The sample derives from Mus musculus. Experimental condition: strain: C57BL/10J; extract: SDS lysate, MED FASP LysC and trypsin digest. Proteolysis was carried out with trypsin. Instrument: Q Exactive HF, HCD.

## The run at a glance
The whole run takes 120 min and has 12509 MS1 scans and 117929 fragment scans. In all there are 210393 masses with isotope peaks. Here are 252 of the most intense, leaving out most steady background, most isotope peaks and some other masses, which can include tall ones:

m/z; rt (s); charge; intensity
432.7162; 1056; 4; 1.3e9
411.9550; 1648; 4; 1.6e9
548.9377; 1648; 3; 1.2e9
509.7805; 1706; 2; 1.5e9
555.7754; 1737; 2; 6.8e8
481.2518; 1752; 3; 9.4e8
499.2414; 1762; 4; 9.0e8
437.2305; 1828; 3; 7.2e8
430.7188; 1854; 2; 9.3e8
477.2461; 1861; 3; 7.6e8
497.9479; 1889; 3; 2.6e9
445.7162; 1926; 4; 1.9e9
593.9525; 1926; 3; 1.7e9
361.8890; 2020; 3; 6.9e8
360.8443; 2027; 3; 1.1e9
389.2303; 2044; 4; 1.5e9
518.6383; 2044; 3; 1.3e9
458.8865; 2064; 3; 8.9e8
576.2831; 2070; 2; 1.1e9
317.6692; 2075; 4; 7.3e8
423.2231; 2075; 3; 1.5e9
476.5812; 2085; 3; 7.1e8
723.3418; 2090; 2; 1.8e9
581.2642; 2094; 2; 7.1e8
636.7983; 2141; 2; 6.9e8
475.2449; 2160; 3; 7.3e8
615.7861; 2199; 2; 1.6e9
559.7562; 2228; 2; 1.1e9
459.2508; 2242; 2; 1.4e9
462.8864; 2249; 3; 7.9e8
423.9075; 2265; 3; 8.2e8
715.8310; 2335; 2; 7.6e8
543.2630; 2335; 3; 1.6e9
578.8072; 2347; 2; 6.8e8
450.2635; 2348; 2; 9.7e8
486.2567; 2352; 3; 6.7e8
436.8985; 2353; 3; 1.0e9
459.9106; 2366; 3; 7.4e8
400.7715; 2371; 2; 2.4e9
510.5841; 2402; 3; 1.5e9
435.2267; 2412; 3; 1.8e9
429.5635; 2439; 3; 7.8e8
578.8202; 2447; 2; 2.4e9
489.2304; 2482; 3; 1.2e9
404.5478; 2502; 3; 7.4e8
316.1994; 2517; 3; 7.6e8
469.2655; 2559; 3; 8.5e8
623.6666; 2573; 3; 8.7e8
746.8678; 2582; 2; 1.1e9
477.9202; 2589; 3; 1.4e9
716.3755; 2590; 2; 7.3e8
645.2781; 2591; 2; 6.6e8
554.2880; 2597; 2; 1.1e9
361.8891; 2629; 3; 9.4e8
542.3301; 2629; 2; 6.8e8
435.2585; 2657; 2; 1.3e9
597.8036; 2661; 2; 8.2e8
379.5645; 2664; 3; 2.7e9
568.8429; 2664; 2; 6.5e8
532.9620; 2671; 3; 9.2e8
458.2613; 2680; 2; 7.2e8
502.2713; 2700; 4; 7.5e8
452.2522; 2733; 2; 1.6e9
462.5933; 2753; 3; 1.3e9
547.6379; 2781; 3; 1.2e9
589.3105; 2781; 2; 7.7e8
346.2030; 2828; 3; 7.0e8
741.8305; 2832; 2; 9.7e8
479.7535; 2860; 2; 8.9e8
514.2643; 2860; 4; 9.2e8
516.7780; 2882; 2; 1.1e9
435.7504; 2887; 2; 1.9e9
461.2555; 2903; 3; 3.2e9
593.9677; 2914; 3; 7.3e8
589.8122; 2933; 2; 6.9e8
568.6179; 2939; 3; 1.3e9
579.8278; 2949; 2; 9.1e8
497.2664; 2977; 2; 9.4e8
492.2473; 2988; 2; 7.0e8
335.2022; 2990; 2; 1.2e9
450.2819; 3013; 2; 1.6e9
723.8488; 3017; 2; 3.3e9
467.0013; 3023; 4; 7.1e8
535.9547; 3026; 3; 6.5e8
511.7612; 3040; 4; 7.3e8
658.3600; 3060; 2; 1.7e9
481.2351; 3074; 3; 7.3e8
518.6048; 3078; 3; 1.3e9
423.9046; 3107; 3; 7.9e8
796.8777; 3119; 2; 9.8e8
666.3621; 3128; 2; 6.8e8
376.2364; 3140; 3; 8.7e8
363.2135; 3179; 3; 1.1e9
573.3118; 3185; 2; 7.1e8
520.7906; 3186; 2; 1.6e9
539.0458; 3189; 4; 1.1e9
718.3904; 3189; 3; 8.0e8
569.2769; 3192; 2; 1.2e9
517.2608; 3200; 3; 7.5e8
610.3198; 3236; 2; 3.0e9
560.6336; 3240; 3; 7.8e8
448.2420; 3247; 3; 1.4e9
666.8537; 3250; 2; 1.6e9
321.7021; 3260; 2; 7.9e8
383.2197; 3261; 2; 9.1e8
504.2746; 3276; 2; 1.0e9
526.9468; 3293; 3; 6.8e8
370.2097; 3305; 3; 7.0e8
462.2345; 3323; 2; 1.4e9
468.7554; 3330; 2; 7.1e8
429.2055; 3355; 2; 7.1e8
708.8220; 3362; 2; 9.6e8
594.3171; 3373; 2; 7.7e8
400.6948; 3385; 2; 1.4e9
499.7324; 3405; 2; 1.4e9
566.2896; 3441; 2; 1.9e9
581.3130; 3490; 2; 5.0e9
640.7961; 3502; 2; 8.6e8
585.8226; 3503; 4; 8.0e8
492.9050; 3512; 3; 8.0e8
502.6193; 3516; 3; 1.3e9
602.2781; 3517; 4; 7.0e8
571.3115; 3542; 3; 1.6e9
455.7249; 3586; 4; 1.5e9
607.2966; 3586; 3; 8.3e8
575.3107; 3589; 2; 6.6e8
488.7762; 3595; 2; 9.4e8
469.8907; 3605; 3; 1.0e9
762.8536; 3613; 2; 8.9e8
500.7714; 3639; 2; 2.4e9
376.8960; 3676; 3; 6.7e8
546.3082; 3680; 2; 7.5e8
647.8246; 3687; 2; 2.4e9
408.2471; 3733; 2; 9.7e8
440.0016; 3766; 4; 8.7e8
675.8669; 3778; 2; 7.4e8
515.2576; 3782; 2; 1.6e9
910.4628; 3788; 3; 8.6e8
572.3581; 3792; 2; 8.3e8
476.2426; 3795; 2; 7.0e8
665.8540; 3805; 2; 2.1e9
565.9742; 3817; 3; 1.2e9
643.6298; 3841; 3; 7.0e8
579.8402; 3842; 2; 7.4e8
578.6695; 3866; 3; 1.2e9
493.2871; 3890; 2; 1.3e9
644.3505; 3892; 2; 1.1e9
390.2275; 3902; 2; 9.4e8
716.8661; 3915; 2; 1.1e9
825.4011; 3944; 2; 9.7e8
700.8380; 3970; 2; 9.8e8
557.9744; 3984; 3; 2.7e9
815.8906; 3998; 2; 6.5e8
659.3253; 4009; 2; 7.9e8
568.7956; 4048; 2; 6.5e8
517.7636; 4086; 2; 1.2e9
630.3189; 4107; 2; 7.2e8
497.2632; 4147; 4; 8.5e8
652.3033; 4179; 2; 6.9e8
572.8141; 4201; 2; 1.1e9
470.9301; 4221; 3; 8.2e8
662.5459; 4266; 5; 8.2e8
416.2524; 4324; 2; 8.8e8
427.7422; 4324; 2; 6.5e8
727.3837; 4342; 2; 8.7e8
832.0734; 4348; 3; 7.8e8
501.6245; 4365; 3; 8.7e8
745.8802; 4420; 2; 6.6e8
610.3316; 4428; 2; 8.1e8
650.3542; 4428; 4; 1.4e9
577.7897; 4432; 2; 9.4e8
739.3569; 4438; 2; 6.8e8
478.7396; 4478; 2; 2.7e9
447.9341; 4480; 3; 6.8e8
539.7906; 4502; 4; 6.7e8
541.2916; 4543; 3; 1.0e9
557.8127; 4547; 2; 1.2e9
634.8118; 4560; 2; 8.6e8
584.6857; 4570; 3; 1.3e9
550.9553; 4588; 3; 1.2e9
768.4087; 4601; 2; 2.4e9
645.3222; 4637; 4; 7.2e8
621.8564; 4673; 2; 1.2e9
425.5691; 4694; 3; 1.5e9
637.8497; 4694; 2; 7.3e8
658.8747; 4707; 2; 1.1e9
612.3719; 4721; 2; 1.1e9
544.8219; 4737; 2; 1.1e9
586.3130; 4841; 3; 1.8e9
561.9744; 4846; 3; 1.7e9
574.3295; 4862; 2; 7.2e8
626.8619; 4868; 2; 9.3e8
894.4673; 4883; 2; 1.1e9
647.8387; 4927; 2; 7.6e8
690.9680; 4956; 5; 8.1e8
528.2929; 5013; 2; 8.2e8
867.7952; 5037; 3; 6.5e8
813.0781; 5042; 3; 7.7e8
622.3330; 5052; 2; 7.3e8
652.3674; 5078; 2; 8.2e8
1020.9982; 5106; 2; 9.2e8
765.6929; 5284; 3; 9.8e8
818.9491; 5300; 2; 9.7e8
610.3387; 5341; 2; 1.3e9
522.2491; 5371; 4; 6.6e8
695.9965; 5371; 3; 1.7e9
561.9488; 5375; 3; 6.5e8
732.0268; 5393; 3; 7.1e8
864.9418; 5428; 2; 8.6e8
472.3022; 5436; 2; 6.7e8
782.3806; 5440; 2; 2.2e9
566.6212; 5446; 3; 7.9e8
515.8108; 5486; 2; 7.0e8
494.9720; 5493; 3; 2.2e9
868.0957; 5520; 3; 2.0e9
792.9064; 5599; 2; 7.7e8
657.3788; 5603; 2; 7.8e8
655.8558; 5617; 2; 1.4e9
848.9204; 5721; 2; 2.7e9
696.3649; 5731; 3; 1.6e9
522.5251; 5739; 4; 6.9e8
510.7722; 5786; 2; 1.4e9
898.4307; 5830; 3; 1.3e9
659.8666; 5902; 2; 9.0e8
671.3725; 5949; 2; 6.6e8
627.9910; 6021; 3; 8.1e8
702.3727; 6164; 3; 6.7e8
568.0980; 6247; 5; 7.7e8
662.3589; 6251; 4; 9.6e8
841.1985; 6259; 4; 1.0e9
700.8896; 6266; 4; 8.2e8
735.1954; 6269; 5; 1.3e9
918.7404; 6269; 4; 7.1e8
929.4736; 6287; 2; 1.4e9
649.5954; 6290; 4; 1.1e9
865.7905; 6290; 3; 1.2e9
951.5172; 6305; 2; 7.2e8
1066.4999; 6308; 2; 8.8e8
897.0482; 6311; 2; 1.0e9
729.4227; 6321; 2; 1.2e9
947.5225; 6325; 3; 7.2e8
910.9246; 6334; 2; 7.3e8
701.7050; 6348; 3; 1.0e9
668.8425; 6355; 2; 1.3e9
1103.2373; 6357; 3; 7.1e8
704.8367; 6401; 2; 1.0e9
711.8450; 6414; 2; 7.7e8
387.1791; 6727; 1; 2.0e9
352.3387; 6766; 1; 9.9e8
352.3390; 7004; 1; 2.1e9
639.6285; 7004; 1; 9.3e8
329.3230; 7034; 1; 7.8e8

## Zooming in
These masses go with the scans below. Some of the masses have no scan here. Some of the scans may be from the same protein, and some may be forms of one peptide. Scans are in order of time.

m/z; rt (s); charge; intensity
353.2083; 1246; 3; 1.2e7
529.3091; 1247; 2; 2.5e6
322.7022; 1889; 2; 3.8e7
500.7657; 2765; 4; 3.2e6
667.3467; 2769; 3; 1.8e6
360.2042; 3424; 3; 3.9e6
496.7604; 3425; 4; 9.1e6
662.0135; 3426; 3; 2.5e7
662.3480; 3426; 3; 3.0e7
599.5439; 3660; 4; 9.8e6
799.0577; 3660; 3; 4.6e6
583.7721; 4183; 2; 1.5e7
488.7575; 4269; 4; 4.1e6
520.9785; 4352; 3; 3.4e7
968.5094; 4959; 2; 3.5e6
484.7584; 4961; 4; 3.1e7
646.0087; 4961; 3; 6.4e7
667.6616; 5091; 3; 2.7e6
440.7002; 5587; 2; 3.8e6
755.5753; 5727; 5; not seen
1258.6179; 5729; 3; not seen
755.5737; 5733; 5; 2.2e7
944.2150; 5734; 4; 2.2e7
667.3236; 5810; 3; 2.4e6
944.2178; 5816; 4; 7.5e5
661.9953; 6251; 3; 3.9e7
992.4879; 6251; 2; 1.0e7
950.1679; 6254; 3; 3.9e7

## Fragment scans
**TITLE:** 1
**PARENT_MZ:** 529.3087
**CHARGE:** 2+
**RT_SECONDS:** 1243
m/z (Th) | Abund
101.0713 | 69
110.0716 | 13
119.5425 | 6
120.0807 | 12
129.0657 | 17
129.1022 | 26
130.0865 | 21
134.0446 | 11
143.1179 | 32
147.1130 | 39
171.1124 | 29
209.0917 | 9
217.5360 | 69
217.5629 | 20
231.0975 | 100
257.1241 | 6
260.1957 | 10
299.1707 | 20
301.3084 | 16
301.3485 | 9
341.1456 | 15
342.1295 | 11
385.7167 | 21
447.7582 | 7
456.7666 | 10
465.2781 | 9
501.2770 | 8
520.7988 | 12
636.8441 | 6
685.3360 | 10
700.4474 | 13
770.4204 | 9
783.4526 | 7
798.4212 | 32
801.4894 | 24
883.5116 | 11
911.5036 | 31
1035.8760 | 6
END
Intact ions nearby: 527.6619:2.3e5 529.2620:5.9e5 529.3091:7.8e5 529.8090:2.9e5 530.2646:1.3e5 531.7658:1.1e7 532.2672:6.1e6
Best hit: GAQTGRNLLK [confident]
From: V-type proton ATPase subunit D (Atp6v1d, P57746)
Peaks accounted for: y1 at 147.1130, y2 at 260.1957, y6 at 700.4474, y7 at 801.4894, y8^2+ at 465.2781, b2 at 129.0657, b3 at 257.1241, b7 at 685.3360, b8 at 798.4212, b9 at 911.5036, y1-H2O at 129.1022, y1-NH3 at 130.0865, y8-NH3^2+ at 456.7666, b4-NH3 at 341.1456, a2 at 101.0713, a8 at 770.4204, a9 at 883.5116, prec-NH3^2+ at 520.7988

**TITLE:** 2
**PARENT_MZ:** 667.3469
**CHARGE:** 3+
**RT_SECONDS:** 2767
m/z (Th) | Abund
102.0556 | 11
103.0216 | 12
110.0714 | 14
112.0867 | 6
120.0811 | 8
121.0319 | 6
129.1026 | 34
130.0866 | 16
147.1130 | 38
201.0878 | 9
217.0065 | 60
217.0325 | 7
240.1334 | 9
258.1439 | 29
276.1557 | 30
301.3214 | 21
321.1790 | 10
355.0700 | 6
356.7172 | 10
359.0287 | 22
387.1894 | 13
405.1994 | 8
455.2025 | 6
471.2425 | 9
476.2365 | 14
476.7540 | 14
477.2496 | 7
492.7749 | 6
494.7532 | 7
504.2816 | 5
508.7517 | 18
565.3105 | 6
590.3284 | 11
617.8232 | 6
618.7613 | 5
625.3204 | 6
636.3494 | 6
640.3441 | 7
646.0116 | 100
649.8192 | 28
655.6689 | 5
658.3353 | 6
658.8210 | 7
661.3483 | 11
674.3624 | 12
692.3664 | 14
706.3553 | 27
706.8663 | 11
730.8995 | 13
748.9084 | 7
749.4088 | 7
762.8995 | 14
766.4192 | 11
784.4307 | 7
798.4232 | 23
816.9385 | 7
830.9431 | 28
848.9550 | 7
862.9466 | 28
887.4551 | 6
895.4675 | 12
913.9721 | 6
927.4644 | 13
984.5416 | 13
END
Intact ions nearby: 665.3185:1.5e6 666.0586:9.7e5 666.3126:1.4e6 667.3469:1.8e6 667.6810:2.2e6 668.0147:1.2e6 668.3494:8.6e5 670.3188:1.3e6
Best hit: RRAAGEVM[Oxidation]EPANLLAEEK [confident]
From: V-type proton ATPase subunit D (Atp6v1d, P57746)
Peaks accounted for: y1 at 147.1130, y2 at 276.1557, y3 at 405.1994, y4 at 476.2365, y9 at 984.5416, y9^2+ at 492.7749, b6^2+ at 321.1790, b8 at 887.4551, b9^2+ at 508.7517, b12^2+ at 649.8192, b13^2+ at 706.3553, b14^2+ at 762.8995, b15^2+ at 798.4232, b16^2+ at 862.9466, b17^2+ at 927.4644, y1-H2O at 129.1026, y1-NH3 at 130.0866, y2-H2O at 258.1439, y3-H2O at 387.1894, prec-CH4SO^3+ at 646.0116, prec-H2O^3+ at 661.3483, E immonium at 102.0556, R-NH3 immonium at 112.0867

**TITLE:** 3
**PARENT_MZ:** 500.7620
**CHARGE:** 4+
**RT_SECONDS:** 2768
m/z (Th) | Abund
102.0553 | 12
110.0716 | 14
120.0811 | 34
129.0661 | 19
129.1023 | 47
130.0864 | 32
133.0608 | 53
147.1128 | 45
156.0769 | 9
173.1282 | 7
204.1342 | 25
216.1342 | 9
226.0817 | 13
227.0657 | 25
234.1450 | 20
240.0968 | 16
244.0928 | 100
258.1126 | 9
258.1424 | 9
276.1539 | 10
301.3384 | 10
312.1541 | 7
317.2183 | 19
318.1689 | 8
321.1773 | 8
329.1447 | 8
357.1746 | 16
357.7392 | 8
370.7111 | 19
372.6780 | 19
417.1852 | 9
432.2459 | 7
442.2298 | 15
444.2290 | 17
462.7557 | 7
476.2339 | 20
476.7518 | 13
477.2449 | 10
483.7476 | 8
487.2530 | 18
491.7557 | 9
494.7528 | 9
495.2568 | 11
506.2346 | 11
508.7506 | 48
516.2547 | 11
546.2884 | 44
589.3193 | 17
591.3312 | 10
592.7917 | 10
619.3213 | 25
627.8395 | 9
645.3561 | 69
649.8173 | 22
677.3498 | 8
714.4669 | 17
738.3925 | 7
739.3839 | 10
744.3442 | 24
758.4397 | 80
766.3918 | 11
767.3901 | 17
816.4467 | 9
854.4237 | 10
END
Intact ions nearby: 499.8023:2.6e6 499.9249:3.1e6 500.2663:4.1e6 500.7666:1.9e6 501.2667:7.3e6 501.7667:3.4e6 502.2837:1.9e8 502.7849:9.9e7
The same neutral mass as scan 2, in a different charge state and at about the same time. The peaks in common include that scan's b6^2+, b9^2+, b12^2+, y1, y2 and y4.
Best hit: RRAAGEVM[Oxidation]EPANLLAEEK [confident]
From: V-type proton ATPase subunit D (Atp6v1d, P57746)
Peaks accounted for: y1 at 147.1128, y2 at 276.1539, y4 at 476.2339, y5 at 589.3193, y7 at 816.4467, b6^2+ at 321.1773, b7^2+ at 370.7111, b8^2+ at 444.2290, b9^2+ at 508.7506, b11^2+ at 592.7917, b12^2+ at 649.8173, y1-H2O at 129.1023, y1-NH3 at 130.0864, y2-H2O at 258.1424, b16-NH3^2+ at 854.4237, int. AAGE at 329.1447, int. AGEV at 357.1746, E immonium at 102.0553

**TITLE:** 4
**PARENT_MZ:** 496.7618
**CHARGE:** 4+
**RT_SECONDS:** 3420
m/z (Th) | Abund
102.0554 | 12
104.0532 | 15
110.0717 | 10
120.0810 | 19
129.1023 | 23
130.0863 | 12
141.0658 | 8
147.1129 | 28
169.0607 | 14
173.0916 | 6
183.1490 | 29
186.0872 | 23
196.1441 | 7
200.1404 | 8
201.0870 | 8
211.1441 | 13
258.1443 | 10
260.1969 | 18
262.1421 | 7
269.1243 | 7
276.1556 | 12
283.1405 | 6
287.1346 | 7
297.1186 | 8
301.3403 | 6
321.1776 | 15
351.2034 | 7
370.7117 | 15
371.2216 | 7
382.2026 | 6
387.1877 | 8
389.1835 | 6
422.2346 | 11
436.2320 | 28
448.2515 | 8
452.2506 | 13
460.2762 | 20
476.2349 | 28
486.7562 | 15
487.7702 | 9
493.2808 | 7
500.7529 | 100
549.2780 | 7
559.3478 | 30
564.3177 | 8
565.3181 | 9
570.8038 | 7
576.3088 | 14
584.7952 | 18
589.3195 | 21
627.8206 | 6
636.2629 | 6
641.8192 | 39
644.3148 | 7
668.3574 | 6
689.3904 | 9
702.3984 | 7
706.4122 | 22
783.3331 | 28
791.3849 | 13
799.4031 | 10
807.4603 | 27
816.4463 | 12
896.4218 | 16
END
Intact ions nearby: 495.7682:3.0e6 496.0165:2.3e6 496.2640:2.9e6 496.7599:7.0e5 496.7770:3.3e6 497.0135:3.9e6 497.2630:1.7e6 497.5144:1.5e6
Against scan 2, the neutral mass is about 16.00 Da lighter. The peaks in common include that scan's b6^2+, y1, y2 and y4. Moved by the same mass, divided by the ion's charge: scan 2's b9^2+ to 500.7529, b12^2+ to 641.8192.
Best hit: RRAAGEVMEPANLLAEEK [confident]
From: V-type proton ATPase subunit D (Atp6v1d, P57746)
Peaks accounted for: y1 at 147.1129, y2 at 276.1556, y4 at 476.2349, y5 at 589.3195, y6 at 702.3984, y7 at 816.4463, b6^2+ at 321.1776, b7^2+ at 370.7117, b8^2+ at 436.2320, b9^2+ at 500.7529, b10^2+ at 549.2780, b11^2+ at 584.7952, b12^2+ at 641.8192, y1-H2O at 129.1023, y1-NH3 at 130.0863, y2-H2O at 258.1443, y3-H2O at 387.1877, int. PAN at 283.1405, E immonium at 102.0554, M immonium at 104.0532
Likely also present: ANTFVAELK [z=2] - b2 at 186.0872, y2 at 260.1969, b3 at 287.1346, y4 at 460.2762, y5 at 559.3478, y6 at 706.4122, y7 at 807.4603

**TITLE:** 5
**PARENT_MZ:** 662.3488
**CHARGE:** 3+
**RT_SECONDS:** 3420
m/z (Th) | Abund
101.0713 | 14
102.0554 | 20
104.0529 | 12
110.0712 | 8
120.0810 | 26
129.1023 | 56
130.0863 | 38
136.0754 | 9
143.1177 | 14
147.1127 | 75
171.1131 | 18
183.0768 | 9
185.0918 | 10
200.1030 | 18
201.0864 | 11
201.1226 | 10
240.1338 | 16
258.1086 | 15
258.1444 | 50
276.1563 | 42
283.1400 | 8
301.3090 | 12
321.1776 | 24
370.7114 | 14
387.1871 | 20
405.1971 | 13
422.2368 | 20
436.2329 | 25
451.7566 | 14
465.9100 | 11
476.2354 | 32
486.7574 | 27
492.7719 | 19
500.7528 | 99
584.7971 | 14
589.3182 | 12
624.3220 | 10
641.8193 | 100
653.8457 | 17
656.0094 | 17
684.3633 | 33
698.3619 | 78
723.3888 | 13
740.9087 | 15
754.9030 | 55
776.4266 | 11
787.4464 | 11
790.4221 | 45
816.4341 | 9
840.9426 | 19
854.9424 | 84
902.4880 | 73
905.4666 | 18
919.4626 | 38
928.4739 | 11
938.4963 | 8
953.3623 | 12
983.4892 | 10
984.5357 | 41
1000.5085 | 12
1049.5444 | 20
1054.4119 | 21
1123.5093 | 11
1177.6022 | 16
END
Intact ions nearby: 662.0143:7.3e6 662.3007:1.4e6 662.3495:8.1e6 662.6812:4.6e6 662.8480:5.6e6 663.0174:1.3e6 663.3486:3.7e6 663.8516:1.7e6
Best hit: RRAAGEVMEPANLLAEEK as its M+1 isotope [confident]
From: V-type proton ATPase subunit D (Atp6v1d, P57746)
Peaks accounted for: y1 at 147.1127, y2 at 276.1563, y3 at 405.1971, y4 at 476.2354, y5 at 589.3182, y9 at 984.5357, y9^2+ at 492.7719, b6^2+ at 321.1776, b7^2+ at 370.7114, b8^2+ at 436.2329, b9^2+ at 500.7528, b11^2+ at 584.7971, b12^2+ at 641.8193, b13^2+ at 698.3619, b14^2+ at 754.9030, b15^2+ at 790.4221, b16^2+ at 854.9424, b17^2+ at 919.4626, y1-H2O at 129.1023, y1-NH3 at 130.0863, y2-H2O at 258.1444, y3-H2O at 387.1871, y17-H2O^2+ at 905.4666, b6-NH3 at 624.3220, b7-NH3 at 723.3888, prec-H2O^3+ at 656.0094, int. AE-H2O at 183.0768, int. AAG at 200.1030, int. AE at 201.0864, int. AGE at 258.1086, int. PAN at 283.1400, E immonium at 102.0554, M immonium at 104.0529

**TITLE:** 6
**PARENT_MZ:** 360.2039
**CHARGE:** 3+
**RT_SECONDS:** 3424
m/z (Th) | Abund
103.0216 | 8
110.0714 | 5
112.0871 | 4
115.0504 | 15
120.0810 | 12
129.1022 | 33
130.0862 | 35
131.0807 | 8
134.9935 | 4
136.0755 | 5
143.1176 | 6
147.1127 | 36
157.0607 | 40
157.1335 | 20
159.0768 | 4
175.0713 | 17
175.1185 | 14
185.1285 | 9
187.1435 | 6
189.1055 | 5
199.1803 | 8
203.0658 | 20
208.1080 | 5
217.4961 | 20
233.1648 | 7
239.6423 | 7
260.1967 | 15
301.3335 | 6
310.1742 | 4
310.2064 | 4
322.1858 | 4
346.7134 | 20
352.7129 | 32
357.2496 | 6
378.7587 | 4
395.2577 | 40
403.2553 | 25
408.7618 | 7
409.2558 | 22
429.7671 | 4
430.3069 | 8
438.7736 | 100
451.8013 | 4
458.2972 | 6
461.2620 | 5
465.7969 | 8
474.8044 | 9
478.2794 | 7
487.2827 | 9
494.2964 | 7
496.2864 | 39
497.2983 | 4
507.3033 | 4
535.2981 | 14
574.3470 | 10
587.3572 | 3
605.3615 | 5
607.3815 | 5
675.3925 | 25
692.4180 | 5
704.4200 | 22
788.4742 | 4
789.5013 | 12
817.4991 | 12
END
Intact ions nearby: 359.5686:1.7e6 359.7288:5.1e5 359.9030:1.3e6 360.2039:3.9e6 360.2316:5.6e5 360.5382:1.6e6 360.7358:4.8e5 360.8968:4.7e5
Best hit: SDALTLRFR [confident]
From: V-type proton ATPase subunit D (Atp6v1d, P57746)
Peaks accounted for: y1 at 175.1185, y2 at 322.1858, y5 at 692.4180, y5^2+ at 346.7134, y6^2+ at 403.2553, y7^2+ at 438.7736, y8^2+ at 496.2864, b2 at 203.0658, y3-NH3 at 461.2620, y4-NH3 at 574.3470, y5-NH3 at 675.3925, y6-NH3 at 788.4742, y7-H2O^2+ at 429.7671, y8-H2O^2+ at 487.2827, a2 at 175.0713, R-NH3 immonium at 112.0871, F immonium at 120.0810

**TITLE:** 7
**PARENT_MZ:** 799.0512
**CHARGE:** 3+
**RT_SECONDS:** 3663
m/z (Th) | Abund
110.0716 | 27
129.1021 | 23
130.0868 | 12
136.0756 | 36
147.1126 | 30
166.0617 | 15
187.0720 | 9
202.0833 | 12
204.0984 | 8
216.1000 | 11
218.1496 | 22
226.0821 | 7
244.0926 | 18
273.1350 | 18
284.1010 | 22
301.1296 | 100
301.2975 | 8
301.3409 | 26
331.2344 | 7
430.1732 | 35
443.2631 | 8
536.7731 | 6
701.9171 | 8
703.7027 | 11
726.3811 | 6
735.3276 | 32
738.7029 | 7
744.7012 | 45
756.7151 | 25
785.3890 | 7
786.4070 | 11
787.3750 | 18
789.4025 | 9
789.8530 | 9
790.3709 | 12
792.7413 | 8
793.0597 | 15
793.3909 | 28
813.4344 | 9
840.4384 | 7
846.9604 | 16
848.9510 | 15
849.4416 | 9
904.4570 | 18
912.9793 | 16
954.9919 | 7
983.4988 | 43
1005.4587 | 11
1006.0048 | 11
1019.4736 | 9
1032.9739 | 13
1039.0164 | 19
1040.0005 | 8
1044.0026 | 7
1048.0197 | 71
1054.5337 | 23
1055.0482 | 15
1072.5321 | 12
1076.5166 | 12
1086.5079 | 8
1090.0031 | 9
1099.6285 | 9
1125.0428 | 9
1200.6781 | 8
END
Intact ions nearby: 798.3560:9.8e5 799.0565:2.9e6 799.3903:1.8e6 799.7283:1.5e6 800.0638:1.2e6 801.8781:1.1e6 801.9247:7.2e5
Best hit: YHEGTDSYELTGLARGGEQLAK [fairly confident]
From: V-type proton ATPase subunit D (Atp6v1d, P57746)
Peaks accounted for: y1 at 147.1126, y2 at 218.1496, y3 at 331.2344, y11 at 1099.6285, y12 at 1200.6781, y16^2+ at 846.9604, y17^2+ at 904.4570, y18^2+ at 954.9919, y19^2+ at 983.4988, y20^2+ at 1048.0197, y21^3+ at 744.7012, b2 at 301.1296, b3 at 430.1732, b19^2+ at 1032.9739, b21^2+ at 1125.0428, y1-H2O at 129.1021, y1-NH3 at 130.0868, y20-H2O^2+ at 1039.0164, a2 at 273.1350, prec-H2O^3+ at 793.0597, prec-NH3^3+ at 793.3909, int. EG at 187.0720, int. GGE-H2O at 226.0821, int. GGE at 244.0926, H immonium at 110.0716, Y immonium at 136.0756

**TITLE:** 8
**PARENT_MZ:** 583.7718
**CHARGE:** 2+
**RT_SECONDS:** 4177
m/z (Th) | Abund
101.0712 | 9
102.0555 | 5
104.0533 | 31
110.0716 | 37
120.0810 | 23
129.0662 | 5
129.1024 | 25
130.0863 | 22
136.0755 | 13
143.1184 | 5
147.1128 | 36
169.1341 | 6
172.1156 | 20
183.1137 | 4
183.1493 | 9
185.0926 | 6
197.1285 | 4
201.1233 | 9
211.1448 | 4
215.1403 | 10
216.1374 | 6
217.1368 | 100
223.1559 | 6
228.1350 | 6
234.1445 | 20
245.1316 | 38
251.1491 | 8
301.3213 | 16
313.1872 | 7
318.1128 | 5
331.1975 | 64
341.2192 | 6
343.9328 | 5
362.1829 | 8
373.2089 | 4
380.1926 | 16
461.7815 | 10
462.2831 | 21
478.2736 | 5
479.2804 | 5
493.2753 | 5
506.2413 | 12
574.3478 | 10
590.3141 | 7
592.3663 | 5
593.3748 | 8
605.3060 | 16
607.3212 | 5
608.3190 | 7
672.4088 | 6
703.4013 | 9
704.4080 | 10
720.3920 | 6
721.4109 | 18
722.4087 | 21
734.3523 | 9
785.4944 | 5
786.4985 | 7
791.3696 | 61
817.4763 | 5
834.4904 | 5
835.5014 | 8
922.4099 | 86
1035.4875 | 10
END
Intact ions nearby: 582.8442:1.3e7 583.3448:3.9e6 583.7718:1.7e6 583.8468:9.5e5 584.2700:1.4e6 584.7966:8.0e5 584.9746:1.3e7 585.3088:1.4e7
Best hit: MLMGEVMREA [confident]
From: V-type proton ATPase subunit D (Atp6v1d, P57746)
Peaks accounted for: y4 at 506.2413, y5 at 605.3060, y6 at 734.3523, y7 at 791.3696, y8 at 922.4099, y9 at 1035.4875, b2 at 245.1316, a2 at 217.1368, int. MGE at 318.1128, E immonium at 102.0555, M immonium at 104.0533

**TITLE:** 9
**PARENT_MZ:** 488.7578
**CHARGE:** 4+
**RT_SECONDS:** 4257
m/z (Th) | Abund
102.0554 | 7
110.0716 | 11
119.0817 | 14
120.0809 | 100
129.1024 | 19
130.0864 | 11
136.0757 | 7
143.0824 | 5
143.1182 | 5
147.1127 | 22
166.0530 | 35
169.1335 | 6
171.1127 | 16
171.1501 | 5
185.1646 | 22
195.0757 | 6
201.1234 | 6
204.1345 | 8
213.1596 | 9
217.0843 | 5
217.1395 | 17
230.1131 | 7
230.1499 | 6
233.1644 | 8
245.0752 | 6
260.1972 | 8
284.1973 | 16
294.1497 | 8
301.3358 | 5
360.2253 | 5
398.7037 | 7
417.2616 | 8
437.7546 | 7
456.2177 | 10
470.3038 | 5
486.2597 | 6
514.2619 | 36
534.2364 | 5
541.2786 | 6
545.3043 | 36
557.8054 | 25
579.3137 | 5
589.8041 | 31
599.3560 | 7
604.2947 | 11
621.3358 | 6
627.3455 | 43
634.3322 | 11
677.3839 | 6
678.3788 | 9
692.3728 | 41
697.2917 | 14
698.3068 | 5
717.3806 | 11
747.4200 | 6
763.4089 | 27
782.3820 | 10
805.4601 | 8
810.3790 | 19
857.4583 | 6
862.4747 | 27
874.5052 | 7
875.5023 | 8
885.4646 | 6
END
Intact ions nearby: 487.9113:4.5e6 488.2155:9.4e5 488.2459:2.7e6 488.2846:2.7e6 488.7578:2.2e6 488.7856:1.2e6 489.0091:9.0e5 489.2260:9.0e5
Best hit: DRIEIFPSRMAQTIM[Oxidation]K [leaning]; else DRIEIFPSRM[Oxidation]AQTIMK [doubtful]
The doubt is over which residue is modified.
From: V-type proton ATPase subunit D (Atp6v1d, P57746)
Peaks accounted for (first sequence): y1 at 147.1127, y2 at 294.1497, y9^2+ at 541.2786, y10^2+ at 589.8041, b4 at 514.2619, b5 at 627.3455, b9^2+ at 557.8054, y1-H2O at 129.1024, y1-NH3 at 130.0864, y2-CH4SO at 230.1499, E immonium at 102.0554, F immonium at 120.0809

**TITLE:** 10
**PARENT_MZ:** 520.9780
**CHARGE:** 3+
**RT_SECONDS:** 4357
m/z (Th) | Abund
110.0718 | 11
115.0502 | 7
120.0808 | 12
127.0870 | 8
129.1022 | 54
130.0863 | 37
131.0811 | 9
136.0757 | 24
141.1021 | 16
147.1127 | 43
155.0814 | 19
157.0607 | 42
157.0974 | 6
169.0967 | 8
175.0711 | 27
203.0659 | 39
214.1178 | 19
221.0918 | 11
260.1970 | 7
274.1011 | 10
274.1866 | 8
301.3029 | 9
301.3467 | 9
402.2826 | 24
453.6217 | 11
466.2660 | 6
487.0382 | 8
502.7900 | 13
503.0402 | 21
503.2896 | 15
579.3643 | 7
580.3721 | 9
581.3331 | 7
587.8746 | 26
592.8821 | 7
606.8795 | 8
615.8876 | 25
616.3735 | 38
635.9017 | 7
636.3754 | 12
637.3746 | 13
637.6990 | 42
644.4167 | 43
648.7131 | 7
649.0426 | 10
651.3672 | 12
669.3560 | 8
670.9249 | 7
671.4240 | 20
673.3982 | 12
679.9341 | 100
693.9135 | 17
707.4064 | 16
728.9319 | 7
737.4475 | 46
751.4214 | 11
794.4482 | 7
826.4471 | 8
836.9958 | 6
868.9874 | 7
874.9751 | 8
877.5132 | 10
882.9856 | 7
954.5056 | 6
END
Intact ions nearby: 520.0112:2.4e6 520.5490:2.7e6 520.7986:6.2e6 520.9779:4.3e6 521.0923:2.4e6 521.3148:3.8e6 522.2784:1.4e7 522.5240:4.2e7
Compared with scan 6, this peptide measures about 482.32 Da heavier. Recurring here: scan 6's b2. Shifted by that mass, divided by the ion's charge: scan 6's y5^2+ to 587.8746 (y9^2+ here), y6^2+ to 644.4167 (y10^2+ here), y7^2+ to 679.9341 (y11^2+ here), y8^2+ to 737.4475 (y12^2+ here).
Best hit: SDALTLRFRQILK [confident]
From: V-type proton ATPase subunit D (Atp6v1d, P57746)
Peaks accounted for: y1 at 147.1127, y2 at 260.1970, y9^2+ at 587.8746, y10^2+ at 644.4167, y11^2+ at 679.9341, y11^3+ at 453.6217, y12^2+ at 737.4475, b2 at 203.0659, b3 at 274.1011, b11^2+ at 651.3672, y1-H2O at 129.1022, y1-NH3 at 130.0863, y9-NH3^2+ at 579.3643, y10-NH3^2+ at 635.9017, y11-H2O^2+ at 670.9249, y11-NH3^2+ at 671.4240, y12-NH3^2+ at 728.9319, a2 at 175.0711, F immonium at 120.0808

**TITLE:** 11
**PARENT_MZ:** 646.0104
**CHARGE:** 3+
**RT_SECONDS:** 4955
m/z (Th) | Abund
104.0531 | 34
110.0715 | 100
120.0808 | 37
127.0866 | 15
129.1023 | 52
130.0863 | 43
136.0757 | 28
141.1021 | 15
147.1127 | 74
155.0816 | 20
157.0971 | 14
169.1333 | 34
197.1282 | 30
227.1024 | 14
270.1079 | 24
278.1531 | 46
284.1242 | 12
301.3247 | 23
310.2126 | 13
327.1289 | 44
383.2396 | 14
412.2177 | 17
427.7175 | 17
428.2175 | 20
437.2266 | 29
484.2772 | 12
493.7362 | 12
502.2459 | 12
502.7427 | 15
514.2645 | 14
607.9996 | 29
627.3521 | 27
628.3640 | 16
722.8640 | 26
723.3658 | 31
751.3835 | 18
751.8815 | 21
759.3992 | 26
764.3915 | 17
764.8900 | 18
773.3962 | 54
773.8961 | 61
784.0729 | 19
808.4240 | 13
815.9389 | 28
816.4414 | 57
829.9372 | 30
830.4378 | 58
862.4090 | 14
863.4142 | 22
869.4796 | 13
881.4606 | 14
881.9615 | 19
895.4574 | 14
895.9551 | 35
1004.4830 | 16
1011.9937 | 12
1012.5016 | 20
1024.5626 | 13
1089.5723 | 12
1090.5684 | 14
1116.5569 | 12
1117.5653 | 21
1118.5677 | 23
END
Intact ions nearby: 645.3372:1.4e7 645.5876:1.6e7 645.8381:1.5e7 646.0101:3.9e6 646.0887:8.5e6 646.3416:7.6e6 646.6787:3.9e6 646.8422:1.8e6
Best hit: DRIEIFPSRMAQTIMK [fairly confident]
From: V-type proton ATPase subunit D (Atp6v1d, P57746)
Peaks accounted for: y1 at 147.1127, y2 at 278.1531, b4 at 514.2645, b5 at 627.3521, b13^2+ at 773.3962, b14^2+ at 829.9372, b15^2+ at 895.4574, y1-H2O at 129.1023, y1-NH3 at 130.0863, b13-H2O^2+ at 764.3915, M immonium at 104.0531, F immonium at 120.0808, b13-H2O^2+ isotope at 764.8900, b13^2+ isotope at 773.8961, b14^2+ isotope at 830.4378

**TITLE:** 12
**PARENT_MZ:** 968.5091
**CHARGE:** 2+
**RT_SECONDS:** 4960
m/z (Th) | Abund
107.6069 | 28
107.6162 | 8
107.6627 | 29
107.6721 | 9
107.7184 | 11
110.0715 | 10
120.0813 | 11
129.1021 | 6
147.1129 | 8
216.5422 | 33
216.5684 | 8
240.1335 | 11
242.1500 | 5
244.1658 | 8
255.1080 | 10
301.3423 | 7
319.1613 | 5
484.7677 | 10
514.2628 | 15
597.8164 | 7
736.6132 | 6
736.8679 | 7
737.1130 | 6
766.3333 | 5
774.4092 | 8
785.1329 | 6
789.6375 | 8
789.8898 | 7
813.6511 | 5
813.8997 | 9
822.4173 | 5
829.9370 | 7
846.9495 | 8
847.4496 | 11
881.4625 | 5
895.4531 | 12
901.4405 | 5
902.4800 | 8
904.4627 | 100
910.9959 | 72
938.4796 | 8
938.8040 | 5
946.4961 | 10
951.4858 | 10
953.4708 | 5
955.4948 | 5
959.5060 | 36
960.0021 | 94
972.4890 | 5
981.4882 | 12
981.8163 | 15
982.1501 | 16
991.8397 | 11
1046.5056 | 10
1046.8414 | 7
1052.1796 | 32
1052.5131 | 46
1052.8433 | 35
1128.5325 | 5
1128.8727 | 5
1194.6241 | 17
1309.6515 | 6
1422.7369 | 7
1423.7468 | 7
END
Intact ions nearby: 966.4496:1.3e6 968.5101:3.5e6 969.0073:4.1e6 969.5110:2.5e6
Same neutral mass as scan 11, at another charge and at about the same time. The peaks in common include scan 11's b4, b14^2+, b15^2+ and y1.
Best hit: DRIEIFPSRMAQTIMK [fairly confident]
From: V-type proton ATPase subunit D (Atp6v1d, P57746)
Peaks accounted for: y1 at 147.1129, y7 at 822.4173, y11 at 1309.6515, y12 at 1422.7369, y15^2+ at 910.9959, b4 at 514.2628, b6 at 774.4092, b14^2+ at 829.9370, b15^2+ at 895.4531, y1-H2O at 129.1021, y15-NH3^2+ at 902.4800, b2-NH3 at 255.1080, prec-H2O^2+ at 959.5060, prec-NH3^2+ at 960.0021, F immonium at 120.0813, y12 isotope at 1423.7468

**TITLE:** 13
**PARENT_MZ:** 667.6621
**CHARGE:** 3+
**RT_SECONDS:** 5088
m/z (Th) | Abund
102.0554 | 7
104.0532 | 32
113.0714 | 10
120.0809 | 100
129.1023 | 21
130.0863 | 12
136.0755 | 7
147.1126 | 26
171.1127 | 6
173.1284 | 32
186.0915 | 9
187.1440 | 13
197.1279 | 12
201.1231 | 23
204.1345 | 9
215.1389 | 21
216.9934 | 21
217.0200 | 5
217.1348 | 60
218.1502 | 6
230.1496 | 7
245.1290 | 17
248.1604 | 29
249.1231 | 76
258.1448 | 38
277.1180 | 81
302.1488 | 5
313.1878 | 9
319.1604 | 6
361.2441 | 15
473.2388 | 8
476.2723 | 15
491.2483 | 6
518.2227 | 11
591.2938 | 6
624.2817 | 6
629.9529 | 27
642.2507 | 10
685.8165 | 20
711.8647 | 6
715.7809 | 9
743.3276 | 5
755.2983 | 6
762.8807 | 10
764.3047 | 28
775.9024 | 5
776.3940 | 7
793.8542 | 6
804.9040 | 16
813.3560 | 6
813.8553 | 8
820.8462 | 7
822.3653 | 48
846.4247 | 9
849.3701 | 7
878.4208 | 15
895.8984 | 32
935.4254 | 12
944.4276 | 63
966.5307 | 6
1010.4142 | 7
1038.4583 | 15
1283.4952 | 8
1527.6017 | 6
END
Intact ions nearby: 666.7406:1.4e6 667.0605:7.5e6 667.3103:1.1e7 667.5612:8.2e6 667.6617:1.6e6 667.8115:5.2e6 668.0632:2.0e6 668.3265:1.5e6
Best hit: MLM[Oxidation]GEVMREAAFSLAEAK as its M+1 isotope [fairly confident]
From: V-type proton ATPase subunit D (Atp6v1d, P57746)
Peaks accounted for: y1 at 147.1126, y2 at 218.1502, y14^2+ at 776.3940, y15^2+ at 804.9040, y16^2+ at 878.4208, b2 at 245.1290, y1-H2O at 129.1023, y1-NH3 at 130.0863, y2-NH3 at 201.1231, y16-CH4SO^2+ at 846.4247, a2 at 217.1348, E immonium at 102.0554, M immonium at 104.0532, F immonium at 120.0809

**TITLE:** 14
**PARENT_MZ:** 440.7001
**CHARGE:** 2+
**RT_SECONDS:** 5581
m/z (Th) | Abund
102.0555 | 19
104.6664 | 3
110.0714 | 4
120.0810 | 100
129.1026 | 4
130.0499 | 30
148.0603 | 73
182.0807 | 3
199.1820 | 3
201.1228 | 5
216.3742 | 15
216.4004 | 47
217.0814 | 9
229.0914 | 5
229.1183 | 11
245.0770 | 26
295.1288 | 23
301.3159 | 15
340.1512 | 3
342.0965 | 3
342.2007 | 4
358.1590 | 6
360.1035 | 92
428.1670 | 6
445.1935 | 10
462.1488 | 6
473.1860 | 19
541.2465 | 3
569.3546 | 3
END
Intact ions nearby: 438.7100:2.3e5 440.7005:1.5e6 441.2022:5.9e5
Best hit: DEDLLFE [confident]
From: V-type proton ATPase subunit D (Atp6v1d, P57746)
Peaks accounted for: y1 at 148.0603, y2 at 295.1288, b2 at 245.0770, b3 at 360.1035, b4 at 473.1860, y1-H2O at 130.0499, b3-H2O at 342.0965, a2 at 217.0814, a4 at 445.1935, int. DL-CO at 201.1228, int. DL at 229.1183, int. EDL-H2O at 340.1512, int. DLL at 342.2007, int. EDL at 358.1590, E immonium at 102.0555, F immonium at 120.0810

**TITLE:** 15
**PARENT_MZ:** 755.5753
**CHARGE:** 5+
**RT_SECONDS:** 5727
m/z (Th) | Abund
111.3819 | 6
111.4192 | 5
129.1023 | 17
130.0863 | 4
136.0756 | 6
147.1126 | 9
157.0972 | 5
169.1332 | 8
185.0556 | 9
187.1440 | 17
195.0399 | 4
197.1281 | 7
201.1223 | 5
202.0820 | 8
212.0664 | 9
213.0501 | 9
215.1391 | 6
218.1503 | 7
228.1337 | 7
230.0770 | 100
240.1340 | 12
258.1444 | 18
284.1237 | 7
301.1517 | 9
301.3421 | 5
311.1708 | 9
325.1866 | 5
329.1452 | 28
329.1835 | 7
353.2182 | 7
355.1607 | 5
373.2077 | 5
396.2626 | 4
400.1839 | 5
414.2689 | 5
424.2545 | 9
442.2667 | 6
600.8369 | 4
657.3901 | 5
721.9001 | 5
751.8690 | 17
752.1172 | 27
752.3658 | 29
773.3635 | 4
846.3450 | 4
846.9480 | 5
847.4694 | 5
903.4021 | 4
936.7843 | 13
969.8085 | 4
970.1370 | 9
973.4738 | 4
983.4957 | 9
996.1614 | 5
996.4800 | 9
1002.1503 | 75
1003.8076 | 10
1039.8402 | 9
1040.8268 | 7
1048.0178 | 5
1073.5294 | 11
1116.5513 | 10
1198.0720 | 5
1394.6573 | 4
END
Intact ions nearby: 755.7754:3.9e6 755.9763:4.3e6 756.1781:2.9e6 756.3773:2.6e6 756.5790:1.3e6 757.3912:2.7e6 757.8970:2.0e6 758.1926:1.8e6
Compared with scan 7, the neutral mass is about 1378.71 Da heavier. Shared peaks include that scan's y1, y2, y16^2+, y19^2+ and y20^2+.
Best hit: DNVAGVTLPVFEHYHEGTDSYELTGLARGGEQLAK [confident]
From: V-type proton ATPase subunit D (Atp6v1d, P57746)
Peaks accounted for: y1 at 147.1126, y2 at 218.1503, y12^2+ at 600.8369, y14^2+ at 721.9001, y16^2+ at 846.9480, y19^2+ at 983.4957, y20^2+ at 1048.0178, y21^2+ at 1116.5513, y22^2+ at 1198.0720, y25^3+ at 936.7843, y26^3+ at 969.8085, y27^3+ at 1002.1503, y28^3+ at 1039.8402, y29^3+ at 1073.5294, b2 at 230.0770, b3 at 329.1452, b4 at 400.1839, y1-H2O at 129.1023, y1-NH3 at 130.0863, y2-NH3 at 201.1223, y4-NH3 at 442.2667, b2-H2O at 212.0664, b2-NH3 at 213.0501, a2 at 202.0820, a3 at 301.1517, int. GV at 157.0972, int. PV-CO at 169.1332, int. TL-CO at 187.1440, int. PV at 197.1281, int. TL at 215.1391, int. VAG at 228.1337, int. GVT-H2O at 240.1340, int. GVT at 258.1444, int. AGVT at 329.1835, int. PVFEHY at 773.3635, Y immonium at 136.0756, y26^3+ isotope at 970.1370

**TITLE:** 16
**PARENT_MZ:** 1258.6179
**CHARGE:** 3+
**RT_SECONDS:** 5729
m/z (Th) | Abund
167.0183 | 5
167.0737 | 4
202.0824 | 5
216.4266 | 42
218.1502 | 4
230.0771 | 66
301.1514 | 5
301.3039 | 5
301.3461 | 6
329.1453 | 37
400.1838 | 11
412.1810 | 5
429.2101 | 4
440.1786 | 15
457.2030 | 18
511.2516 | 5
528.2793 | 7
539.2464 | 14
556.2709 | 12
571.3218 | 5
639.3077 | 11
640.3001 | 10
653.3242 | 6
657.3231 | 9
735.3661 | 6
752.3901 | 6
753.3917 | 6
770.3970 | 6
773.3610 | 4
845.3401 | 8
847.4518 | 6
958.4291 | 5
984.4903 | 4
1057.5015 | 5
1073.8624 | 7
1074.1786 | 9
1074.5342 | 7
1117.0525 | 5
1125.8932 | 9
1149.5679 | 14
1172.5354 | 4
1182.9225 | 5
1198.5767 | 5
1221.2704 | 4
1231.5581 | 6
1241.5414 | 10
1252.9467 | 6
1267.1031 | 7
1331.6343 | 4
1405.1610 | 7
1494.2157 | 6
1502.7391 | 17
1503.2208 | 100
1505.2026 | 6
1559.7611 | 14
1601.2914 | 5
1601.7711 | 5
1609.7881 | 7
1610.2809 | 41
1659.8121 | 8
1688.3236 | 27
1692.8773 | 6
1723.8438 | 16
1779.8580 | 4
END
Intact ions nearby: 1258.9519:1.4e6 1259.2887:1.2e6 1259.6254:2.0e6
Same neutral mass as scan 15, at another charge and at about the same time. The peaks in common include scan 15's b2, b3, b4 and y2.
Best hit: DNVAGVTLPVFEHYHEGTDSYELTGLARGGEQLAK [fairly confident]
From: V-type proton ATPase subunit D (Atp6v1d, P57746)
Peaks accounted for: y2 at 218.1502, y16 at 1692.8773, y27^2+ at 1502.7391, y29^2+ at 1609.7881, b2 at 230.0771, b3 at 329.1453, b4 at 400.1838, b5 at 457.2030, b6 at 556.2709, b7 at 657.3231, b8 at 770.3970, y27-NH3^2+ at 1494.2157, y29-NH3^2+ at 1601.2914, b5-NH3 at 440.1786, b6-NH3 at 539.2464, b7-H2O at 639.3077, b7-NH3 at 640.3001, b8-H2O at 752.3901, a2 at 202.0824, a3 at 301.1514, a5 at 429.2101, a6 at 528.2793, prec-NH3^3+ at 1252.9467, int. PVFEHY at 773.3610

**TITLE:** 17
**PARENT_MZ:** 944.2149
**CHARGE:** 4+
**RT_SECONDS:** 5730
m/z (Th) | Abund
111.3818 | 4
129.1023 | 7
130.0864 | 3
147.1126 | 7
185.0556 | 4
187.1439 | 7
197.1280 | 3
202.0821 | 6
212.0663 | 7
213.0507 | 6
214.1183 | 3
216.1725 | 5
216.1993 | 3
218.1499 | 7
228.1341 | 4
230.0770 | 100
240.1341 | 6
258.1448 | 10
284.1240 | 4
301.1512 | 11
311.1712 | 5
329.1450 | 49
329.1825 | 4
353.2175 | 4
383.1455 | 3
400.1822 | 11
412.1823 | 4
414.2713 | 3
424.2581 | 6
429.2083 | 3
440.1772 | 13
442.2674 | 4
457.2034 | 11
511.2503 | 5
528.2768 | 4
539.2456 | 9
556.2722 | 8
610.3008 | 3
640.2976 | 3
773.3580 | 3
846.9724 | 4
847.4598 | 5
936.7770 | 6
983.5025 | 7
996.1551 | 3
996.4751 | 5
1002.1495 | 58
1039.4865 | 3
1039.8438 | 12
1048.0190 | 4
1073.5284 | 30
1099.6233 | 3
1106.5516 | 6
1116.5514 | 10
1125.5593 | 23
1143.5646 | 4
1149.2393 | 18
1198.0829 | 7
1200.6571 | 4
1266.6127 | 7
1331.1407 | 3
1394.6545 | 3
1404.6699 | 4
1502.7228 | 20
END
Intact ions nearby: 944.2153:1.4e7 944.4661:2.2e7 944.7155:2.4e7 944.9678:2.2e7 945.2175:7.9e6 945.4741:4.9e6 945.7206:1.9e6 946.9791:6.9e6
Same neutral mass as scan 16, in a different charge state and at about the same time. Recurring here: that scan's b2, b3, b4, b5, b6, y2 and y27^2+.
Best hit: DNVAGVTLPVFEHYHEGTDSYELTGLARGGEQLAK [confident]
From: V-type proton ATPase subunit D (Atp6v1d, P57746)
Peaks accounted for: y1 at 147.1126, y2 at 218.1499, y11 at 1099.6233, y19^2+ at 983.5025, y20^2+ at 1048.0190, y21^2+ at 1116.5514, y22^2+ at 1198.0829, y23^2+ at 1266.6127, y24^2+ at 1331.1407, y25^2+ at 1404.6699, y25^3+ at 936.7770, y27^2+ at 1502.7228, y27^3+ at 1002.1495, y28^3+ at 1039.8438, y29^3+ at 1073.5284, y30^3+ at 1106.5516, y31^3+ at 1125.5593, y32^3+ at 1149.2393, b2 at 230.0770, b3 at 329.1450, b4 at 400.1822, b5 at 457.2034, b6 at 556.2722, y1-H2O at 129.1023, y1-NH3 at 130.0864, y4-NH3 at 442.2674, b2-H2O at 212.0663, b2-NH3 at 213.0507, b5-NH3 at 440.1772, b6-NH3 at 539.2456, b7-NH3 at 640.2976, a2 at 202.0821, a3 at 301.1512, a5 at 429.2083, a6 at 528.2768, int. PV at 197.1280, int. NV at 214.1183, int. VAG at 228.1341, int. GVT-H2O at 240.1341, int. GVT at 258.1448, int. AGVT at 329.1825, int. PVFEH at 610.3008, int. PVFEHY at 773.3580

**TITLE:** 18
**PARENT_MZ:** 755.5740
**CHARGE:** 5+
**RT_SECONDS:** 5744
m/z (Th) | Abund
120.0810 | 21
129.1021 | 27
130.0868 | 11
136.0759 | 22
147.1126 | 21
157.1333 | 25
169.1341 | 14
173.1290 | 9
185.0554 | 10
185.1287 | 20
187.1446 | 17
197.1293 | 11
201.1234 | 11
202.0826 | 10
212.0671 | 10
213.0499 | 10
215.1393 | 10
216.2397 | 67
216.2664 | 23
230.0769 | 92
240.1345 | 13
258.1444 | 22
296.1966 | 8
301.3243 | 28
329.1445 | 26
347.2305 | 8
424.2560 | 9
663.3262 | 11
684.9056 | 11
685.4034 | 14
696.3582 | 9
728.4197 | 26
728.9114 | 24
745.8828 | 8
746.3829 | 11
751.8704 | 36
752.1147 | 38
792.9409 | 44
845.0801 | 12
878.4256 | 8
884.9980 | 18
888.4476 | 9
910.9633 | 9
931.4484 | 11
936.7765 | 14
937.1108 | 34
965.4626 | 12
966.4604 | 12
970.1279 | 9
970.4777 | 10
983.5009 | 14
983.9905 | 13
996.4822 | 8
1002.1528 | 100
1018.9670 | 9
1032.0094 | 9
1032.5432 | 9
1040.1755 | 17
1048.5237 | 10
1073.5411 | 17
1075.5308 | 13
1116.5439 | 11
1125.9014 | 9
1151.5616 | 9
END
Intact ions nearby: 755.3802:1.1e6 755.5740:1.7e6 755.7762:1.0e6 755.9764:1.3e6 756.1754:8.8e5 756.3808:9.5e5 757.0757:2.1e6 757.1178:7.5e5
The same neutral mass as scan 17, at another charge and at about the same time. Recurring here: scan 17's b2, b3, y1, y19^2+, y21^2+, y25^3+ and y27^3+.
Best hit: DNVAGVTLPVFEHYHEGTDSYELTGLARGGEQLAK [tentative]
From: V-type proton ATPase subunit D (Atp6v1d, P57746), if the peptide is right
Peaks accounted for: y1 at 147.1126, y19^2+ at 983.5009, y21^2+ at 1116.5439, y25^3+ at 936.7765, y27^3+ at 1002.1528, b2 at 230.0769, b3 at 329.1445, y1-H2O at 129.1021, y1-NH3 at 130.0868, y2-NH3 at 201.1234, b2-H2O at 212.0671, b2-NH3 at 213.0499, a2 at 202.0826, int. GVT-H2O at 240.1345, int. GVT at 258.1444, F immonium at 120.0810, Y immonium at 136.0759, y25^3+ isotope at 937.1108

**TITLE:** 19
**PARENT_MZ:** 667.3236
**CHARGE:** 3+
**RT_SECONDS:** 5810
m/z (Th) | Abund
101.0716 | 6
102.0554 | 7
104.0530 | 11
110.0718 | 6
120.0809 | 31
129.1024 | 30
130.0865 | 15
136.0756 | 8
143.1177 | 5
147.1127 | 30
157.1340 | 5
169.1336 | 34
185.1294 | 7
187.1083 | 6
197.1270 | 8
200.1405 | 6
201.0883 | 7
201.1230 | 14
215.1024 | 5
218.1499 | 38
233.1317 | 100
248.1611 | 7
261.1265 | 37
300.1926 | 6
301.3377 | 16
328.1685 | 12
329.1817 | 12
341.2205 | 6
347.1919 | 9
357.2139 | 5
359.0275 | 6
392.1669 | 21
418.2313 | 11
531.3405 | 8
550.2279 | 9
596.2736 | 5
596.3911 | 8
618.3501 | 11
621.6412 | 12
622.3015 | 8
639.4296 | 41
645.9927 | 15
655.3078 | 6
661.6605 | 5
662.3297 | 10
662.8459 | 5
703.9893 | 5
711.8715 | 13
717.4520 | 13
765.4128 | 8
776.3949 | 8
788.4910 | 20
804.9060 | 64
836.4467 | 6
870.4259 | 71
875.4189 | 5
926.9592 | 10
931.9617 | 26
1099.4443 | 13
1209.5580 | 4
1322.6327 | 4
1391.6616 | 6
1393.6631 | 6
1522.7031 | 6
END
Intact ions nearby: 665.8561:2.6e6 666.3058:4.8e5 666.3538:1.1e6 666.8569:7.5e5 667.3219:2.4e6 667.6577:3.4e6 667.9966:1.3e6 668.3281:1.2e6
Best hit: M[Oxidation]LMGEVMREAAFSLAEAK [confident]
From: V-type proton ATPase subunit D (Atp6v1d, P57746)
Peaks accounted for: y1 at 147.1127, y2 at 218.1499, y3 at 347.1919, y4 at 418.2313, y6 at 618.3501, y7 at 765.4128, y8 at 836.4467, y13^2+ at 711.8715, y14^2+ at 776.3949, y15^2+ at 804.9060, y16^2+ at 870.4259, y17^2+ at 926.9592, b2 at 261.1265, b3 at 392.1669, y1-H2O at 129.1024, y1-NH3 at 130.0865, y2-H2O at 200.1405, y2-NH3 at 201.1230, y3-H2O at 329.1817, b2-CH4SO at 197.1270, b3-CH4SO at 328.1685, a2 at 233.1317, prec-CH4SO^3+ at 645.9927, int. LA-CO at 157.1340, int. LA at 185.1294, int. EA at 201.0883, E immonium at 102.0554, M immonium at 104.0530, F immonium at 120.0809

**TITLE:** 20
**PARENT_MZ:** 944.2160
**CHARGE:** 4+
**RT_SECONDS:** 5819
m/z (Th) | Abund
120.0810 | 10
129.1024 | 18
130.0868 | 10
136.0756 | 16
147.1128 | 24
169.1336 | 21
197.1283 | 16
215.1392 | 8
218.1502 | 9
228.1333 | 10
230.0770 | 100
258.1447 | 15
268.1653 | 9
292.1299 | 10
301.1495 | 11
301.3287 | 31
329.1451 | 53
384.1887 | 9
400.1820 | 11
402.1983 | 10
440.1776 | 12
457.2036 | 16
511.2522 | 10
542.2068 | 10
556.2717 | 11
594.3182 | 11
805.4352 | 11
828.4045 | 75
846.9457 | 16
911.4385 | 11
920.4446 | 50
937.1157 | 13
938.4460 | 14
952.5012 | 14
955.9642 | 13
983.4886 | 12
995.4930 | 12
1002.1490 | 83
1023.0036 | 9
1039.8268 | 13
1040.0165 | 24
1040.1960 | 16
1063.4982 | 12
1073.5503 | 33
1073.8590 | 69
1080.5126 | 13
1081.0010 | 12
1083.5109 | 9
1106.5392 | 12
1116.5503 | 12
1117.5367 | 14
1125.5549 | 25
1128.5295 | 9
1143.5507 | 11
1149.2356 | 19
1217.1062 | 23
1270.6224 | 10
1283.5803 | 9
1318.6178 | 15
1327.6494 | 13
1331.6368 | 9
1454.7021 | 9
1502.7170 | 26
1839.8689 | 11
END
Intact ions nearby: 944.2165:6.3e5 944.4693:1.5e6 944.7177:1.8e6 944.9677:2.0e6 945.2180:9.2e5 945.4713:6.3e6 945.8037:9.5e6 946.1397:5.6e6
Same neutral mass as scan 16, at another charge. Recurring here: scan 16's b2, b3, b4, b5, b6, y2 and y27^2+.
Best hit: DNVAGVTLPVFEHYHEGTDSYELTGLARGGEQLAK [fairly confident]
From: V-type proton ATPase subunit D (Atp6v1d, P57746)
Peaks accounted for: y1 at 147.1128, y2 at 218.1502, y16^2+ at 846.9457, y19^2+ at 983.4886, y21^2+ at 1116.5503, y27^2+ at 1502.7170, y27^3+ at 1002.1490, y30^3+ at 1106.5392, y31^3+ at 1125.5549, y32^3+ at 1149.2356, b2 at 230.0770, b3 at 329.1451, b4 at 400.1820, b5 at 457.2036, b6 at 556.2717, y1-H2O at 129.1024, y1-NH3 at 130.0868, b5-NH3 at 440.1776, a3 at 301.1495, int. PV-CO at 169.1336, int. PV at 197.1283, int. TL at 215.1392, int. VAG at 228.1333, int. GVT at 258.1447, F immonium at 120.0810, Y immonium at 136.0756

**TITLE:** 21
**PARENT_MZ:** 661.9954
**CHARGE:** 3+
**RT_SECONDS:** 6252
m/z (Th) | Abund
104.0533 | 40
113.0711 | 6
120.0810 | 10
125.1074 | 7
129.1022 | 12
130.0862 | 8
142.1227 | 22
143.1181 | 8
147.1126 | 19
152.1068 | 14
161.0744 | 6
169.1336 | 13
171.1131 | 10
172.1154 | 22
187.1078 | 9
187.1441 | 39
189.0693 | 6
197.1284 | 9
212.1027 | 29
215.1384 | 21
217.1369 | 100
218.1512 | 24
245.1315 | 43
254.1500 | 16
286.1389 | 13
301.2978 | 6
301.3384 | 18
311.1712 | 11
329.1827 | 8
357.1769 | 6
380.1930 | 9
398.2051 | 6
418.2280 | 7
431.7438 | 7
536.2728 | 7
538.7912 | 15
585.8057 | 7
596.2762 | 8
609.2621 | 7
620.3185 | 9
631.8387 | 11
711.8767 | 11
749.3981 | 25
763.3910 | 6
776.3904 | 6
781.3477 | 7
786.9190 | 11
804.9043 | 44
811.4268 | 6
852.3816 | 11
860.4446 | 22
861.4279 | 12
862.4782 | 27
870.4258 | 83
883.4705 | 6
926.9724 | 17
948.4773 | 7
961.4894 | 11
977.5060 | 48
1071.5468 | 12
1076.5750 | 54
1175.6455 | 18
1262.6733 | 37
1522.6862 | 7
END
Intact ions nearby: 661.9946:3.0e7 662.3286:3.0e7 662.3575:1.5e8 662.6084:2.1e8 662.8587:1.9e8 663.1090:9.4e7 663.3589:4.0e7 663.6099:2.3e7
Against scan 19, this peptide measures about 15.98 Da lighter. The peaks in common include that scan's y1, y2, y4, y13^2+, y14^2+, y15^2+, y16^2+ and y17^2+.
Best hit: MLMGEVMREAAFSLAEAK [fairly confident]
From: V-type proton ATPase subunit D (Atp6v1d, P57746)
Peaks accounted for: y1 at 147.1126, y2 at 218.1512, y4 at 418.2280, y13^2+ at 711.8767, y14^2+ at 776.3904, y15^2+ at 804.9043, y16^2+ at 870.4258, y17^2+ at 926.9724, b2 at 245.1315, y1-H2O at 129.1022, y1-NH3 at 130.0862, y3-H2O at 329.1827, y16-H2O^2+ at 861.4279, a2 at 217.1369, int. GEV at 286.1389, M immonium at 104.0533, F immonium at 120.0810

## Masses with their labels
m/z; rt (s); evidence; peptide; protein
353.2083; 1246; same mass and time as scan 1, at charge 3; GAQTGRNLLK; Atp6v1d
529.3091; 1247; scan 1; GAQTGRNLLK; Atp6v1d
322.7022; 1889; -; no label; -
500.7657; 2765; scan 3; RRAAGEVM[Oxidation]EPANLLAEEK; Atp6v1d
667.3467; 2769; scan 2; RRAAGEVM[Oxidation]EPANLLAEEK; Atp6v1d
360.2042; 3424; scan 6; SDALTLRFR; Atp6v1d
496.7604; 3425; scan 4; RRAAGEVMEPANLLAEEK; Atp6v1d
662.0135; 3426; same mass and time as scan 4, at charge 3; RRAAGEVMEPANLLAEEK; Atp6v1d
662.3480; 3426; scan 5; RRAAGEVMEPANLLAEEK as its M+1 isotope; Atp6v1d
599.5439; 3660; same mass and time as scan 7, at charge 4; YHEGTDSYELTGLARGGEQLAK; Atp6v1d
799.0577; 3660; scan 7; YHEGTDSYELTGLARGGEQLAK; Atp6v1d
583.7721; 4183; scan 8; MLMGEVMREA; Atp6v1d
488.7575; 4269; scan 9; DRIEIFPSRMAQTIM[Oxidation]K (site uncertain); Atp6v1d
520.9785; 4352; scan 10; SDALTLRFRQILK; Atp6v1d
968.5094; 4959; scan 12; DRIEIFPSRMAQTIMK; Atp6v1d
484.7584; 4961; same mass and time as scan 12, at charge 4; DRIEIFPSRMAQTIMK; Atp6v1d
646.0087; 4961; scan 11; DRIEIFPSRMAQTIMK; Atp6v1d
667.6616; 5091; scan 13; MLM[Oxidation]GEVMREAAFSLAEAK as its M+1 isotope; Atp6v1d
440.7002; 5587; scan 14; DEDLLFE; Atp6v1d
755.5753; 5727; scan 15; DNVAGVTLPVFEHYHEGTDSYELTGLARGGEQLAK; Atp6v1d
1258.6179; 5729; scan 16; DNVAGVTLPVFEHYHEGTDSYELTGLARGGEQLAK; Atp6v1d
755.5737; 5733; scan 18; DNVAGVTLPVFEHYHEGTDSYELTGLARGGEQLAK (uncertain); Atp6v1d, if the peptide is right
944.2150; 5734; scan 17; DNVAGVTLPVFEHYHEGTDSYELTGLARGGEQLAK; Atp6v1d
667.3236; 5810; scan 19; M[Oxidation]LMGEVMREAAFSLAEAK; Atp6v1d
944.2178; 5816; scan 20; DNVAGVTLPVFEHYHEGTDSYELTGLARGGEQLAK; Atp6v1d
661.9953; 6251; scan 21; MLMGEVMREAAFSLAEAK; Atp6v1d
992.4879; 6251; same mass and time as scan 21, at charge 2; MLMGEVMREAAFSLAEAK; Atp6v1d
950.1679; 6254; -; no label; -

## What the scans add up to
- Scans 1, 2, 3, 4, 5, 6, 7, 8, 9, 10, 11, 12, 13, 14, 15, 16, 17, 19, 20 and 21: 10 peptides of V-type proton ATPase subunit D (Atp6v1d, P57746). These scans cover residues 5-20, 25-34, 37-49, 56-73, 99-133 and 223-247 of its 247 residues. Scan 18 may belong here too.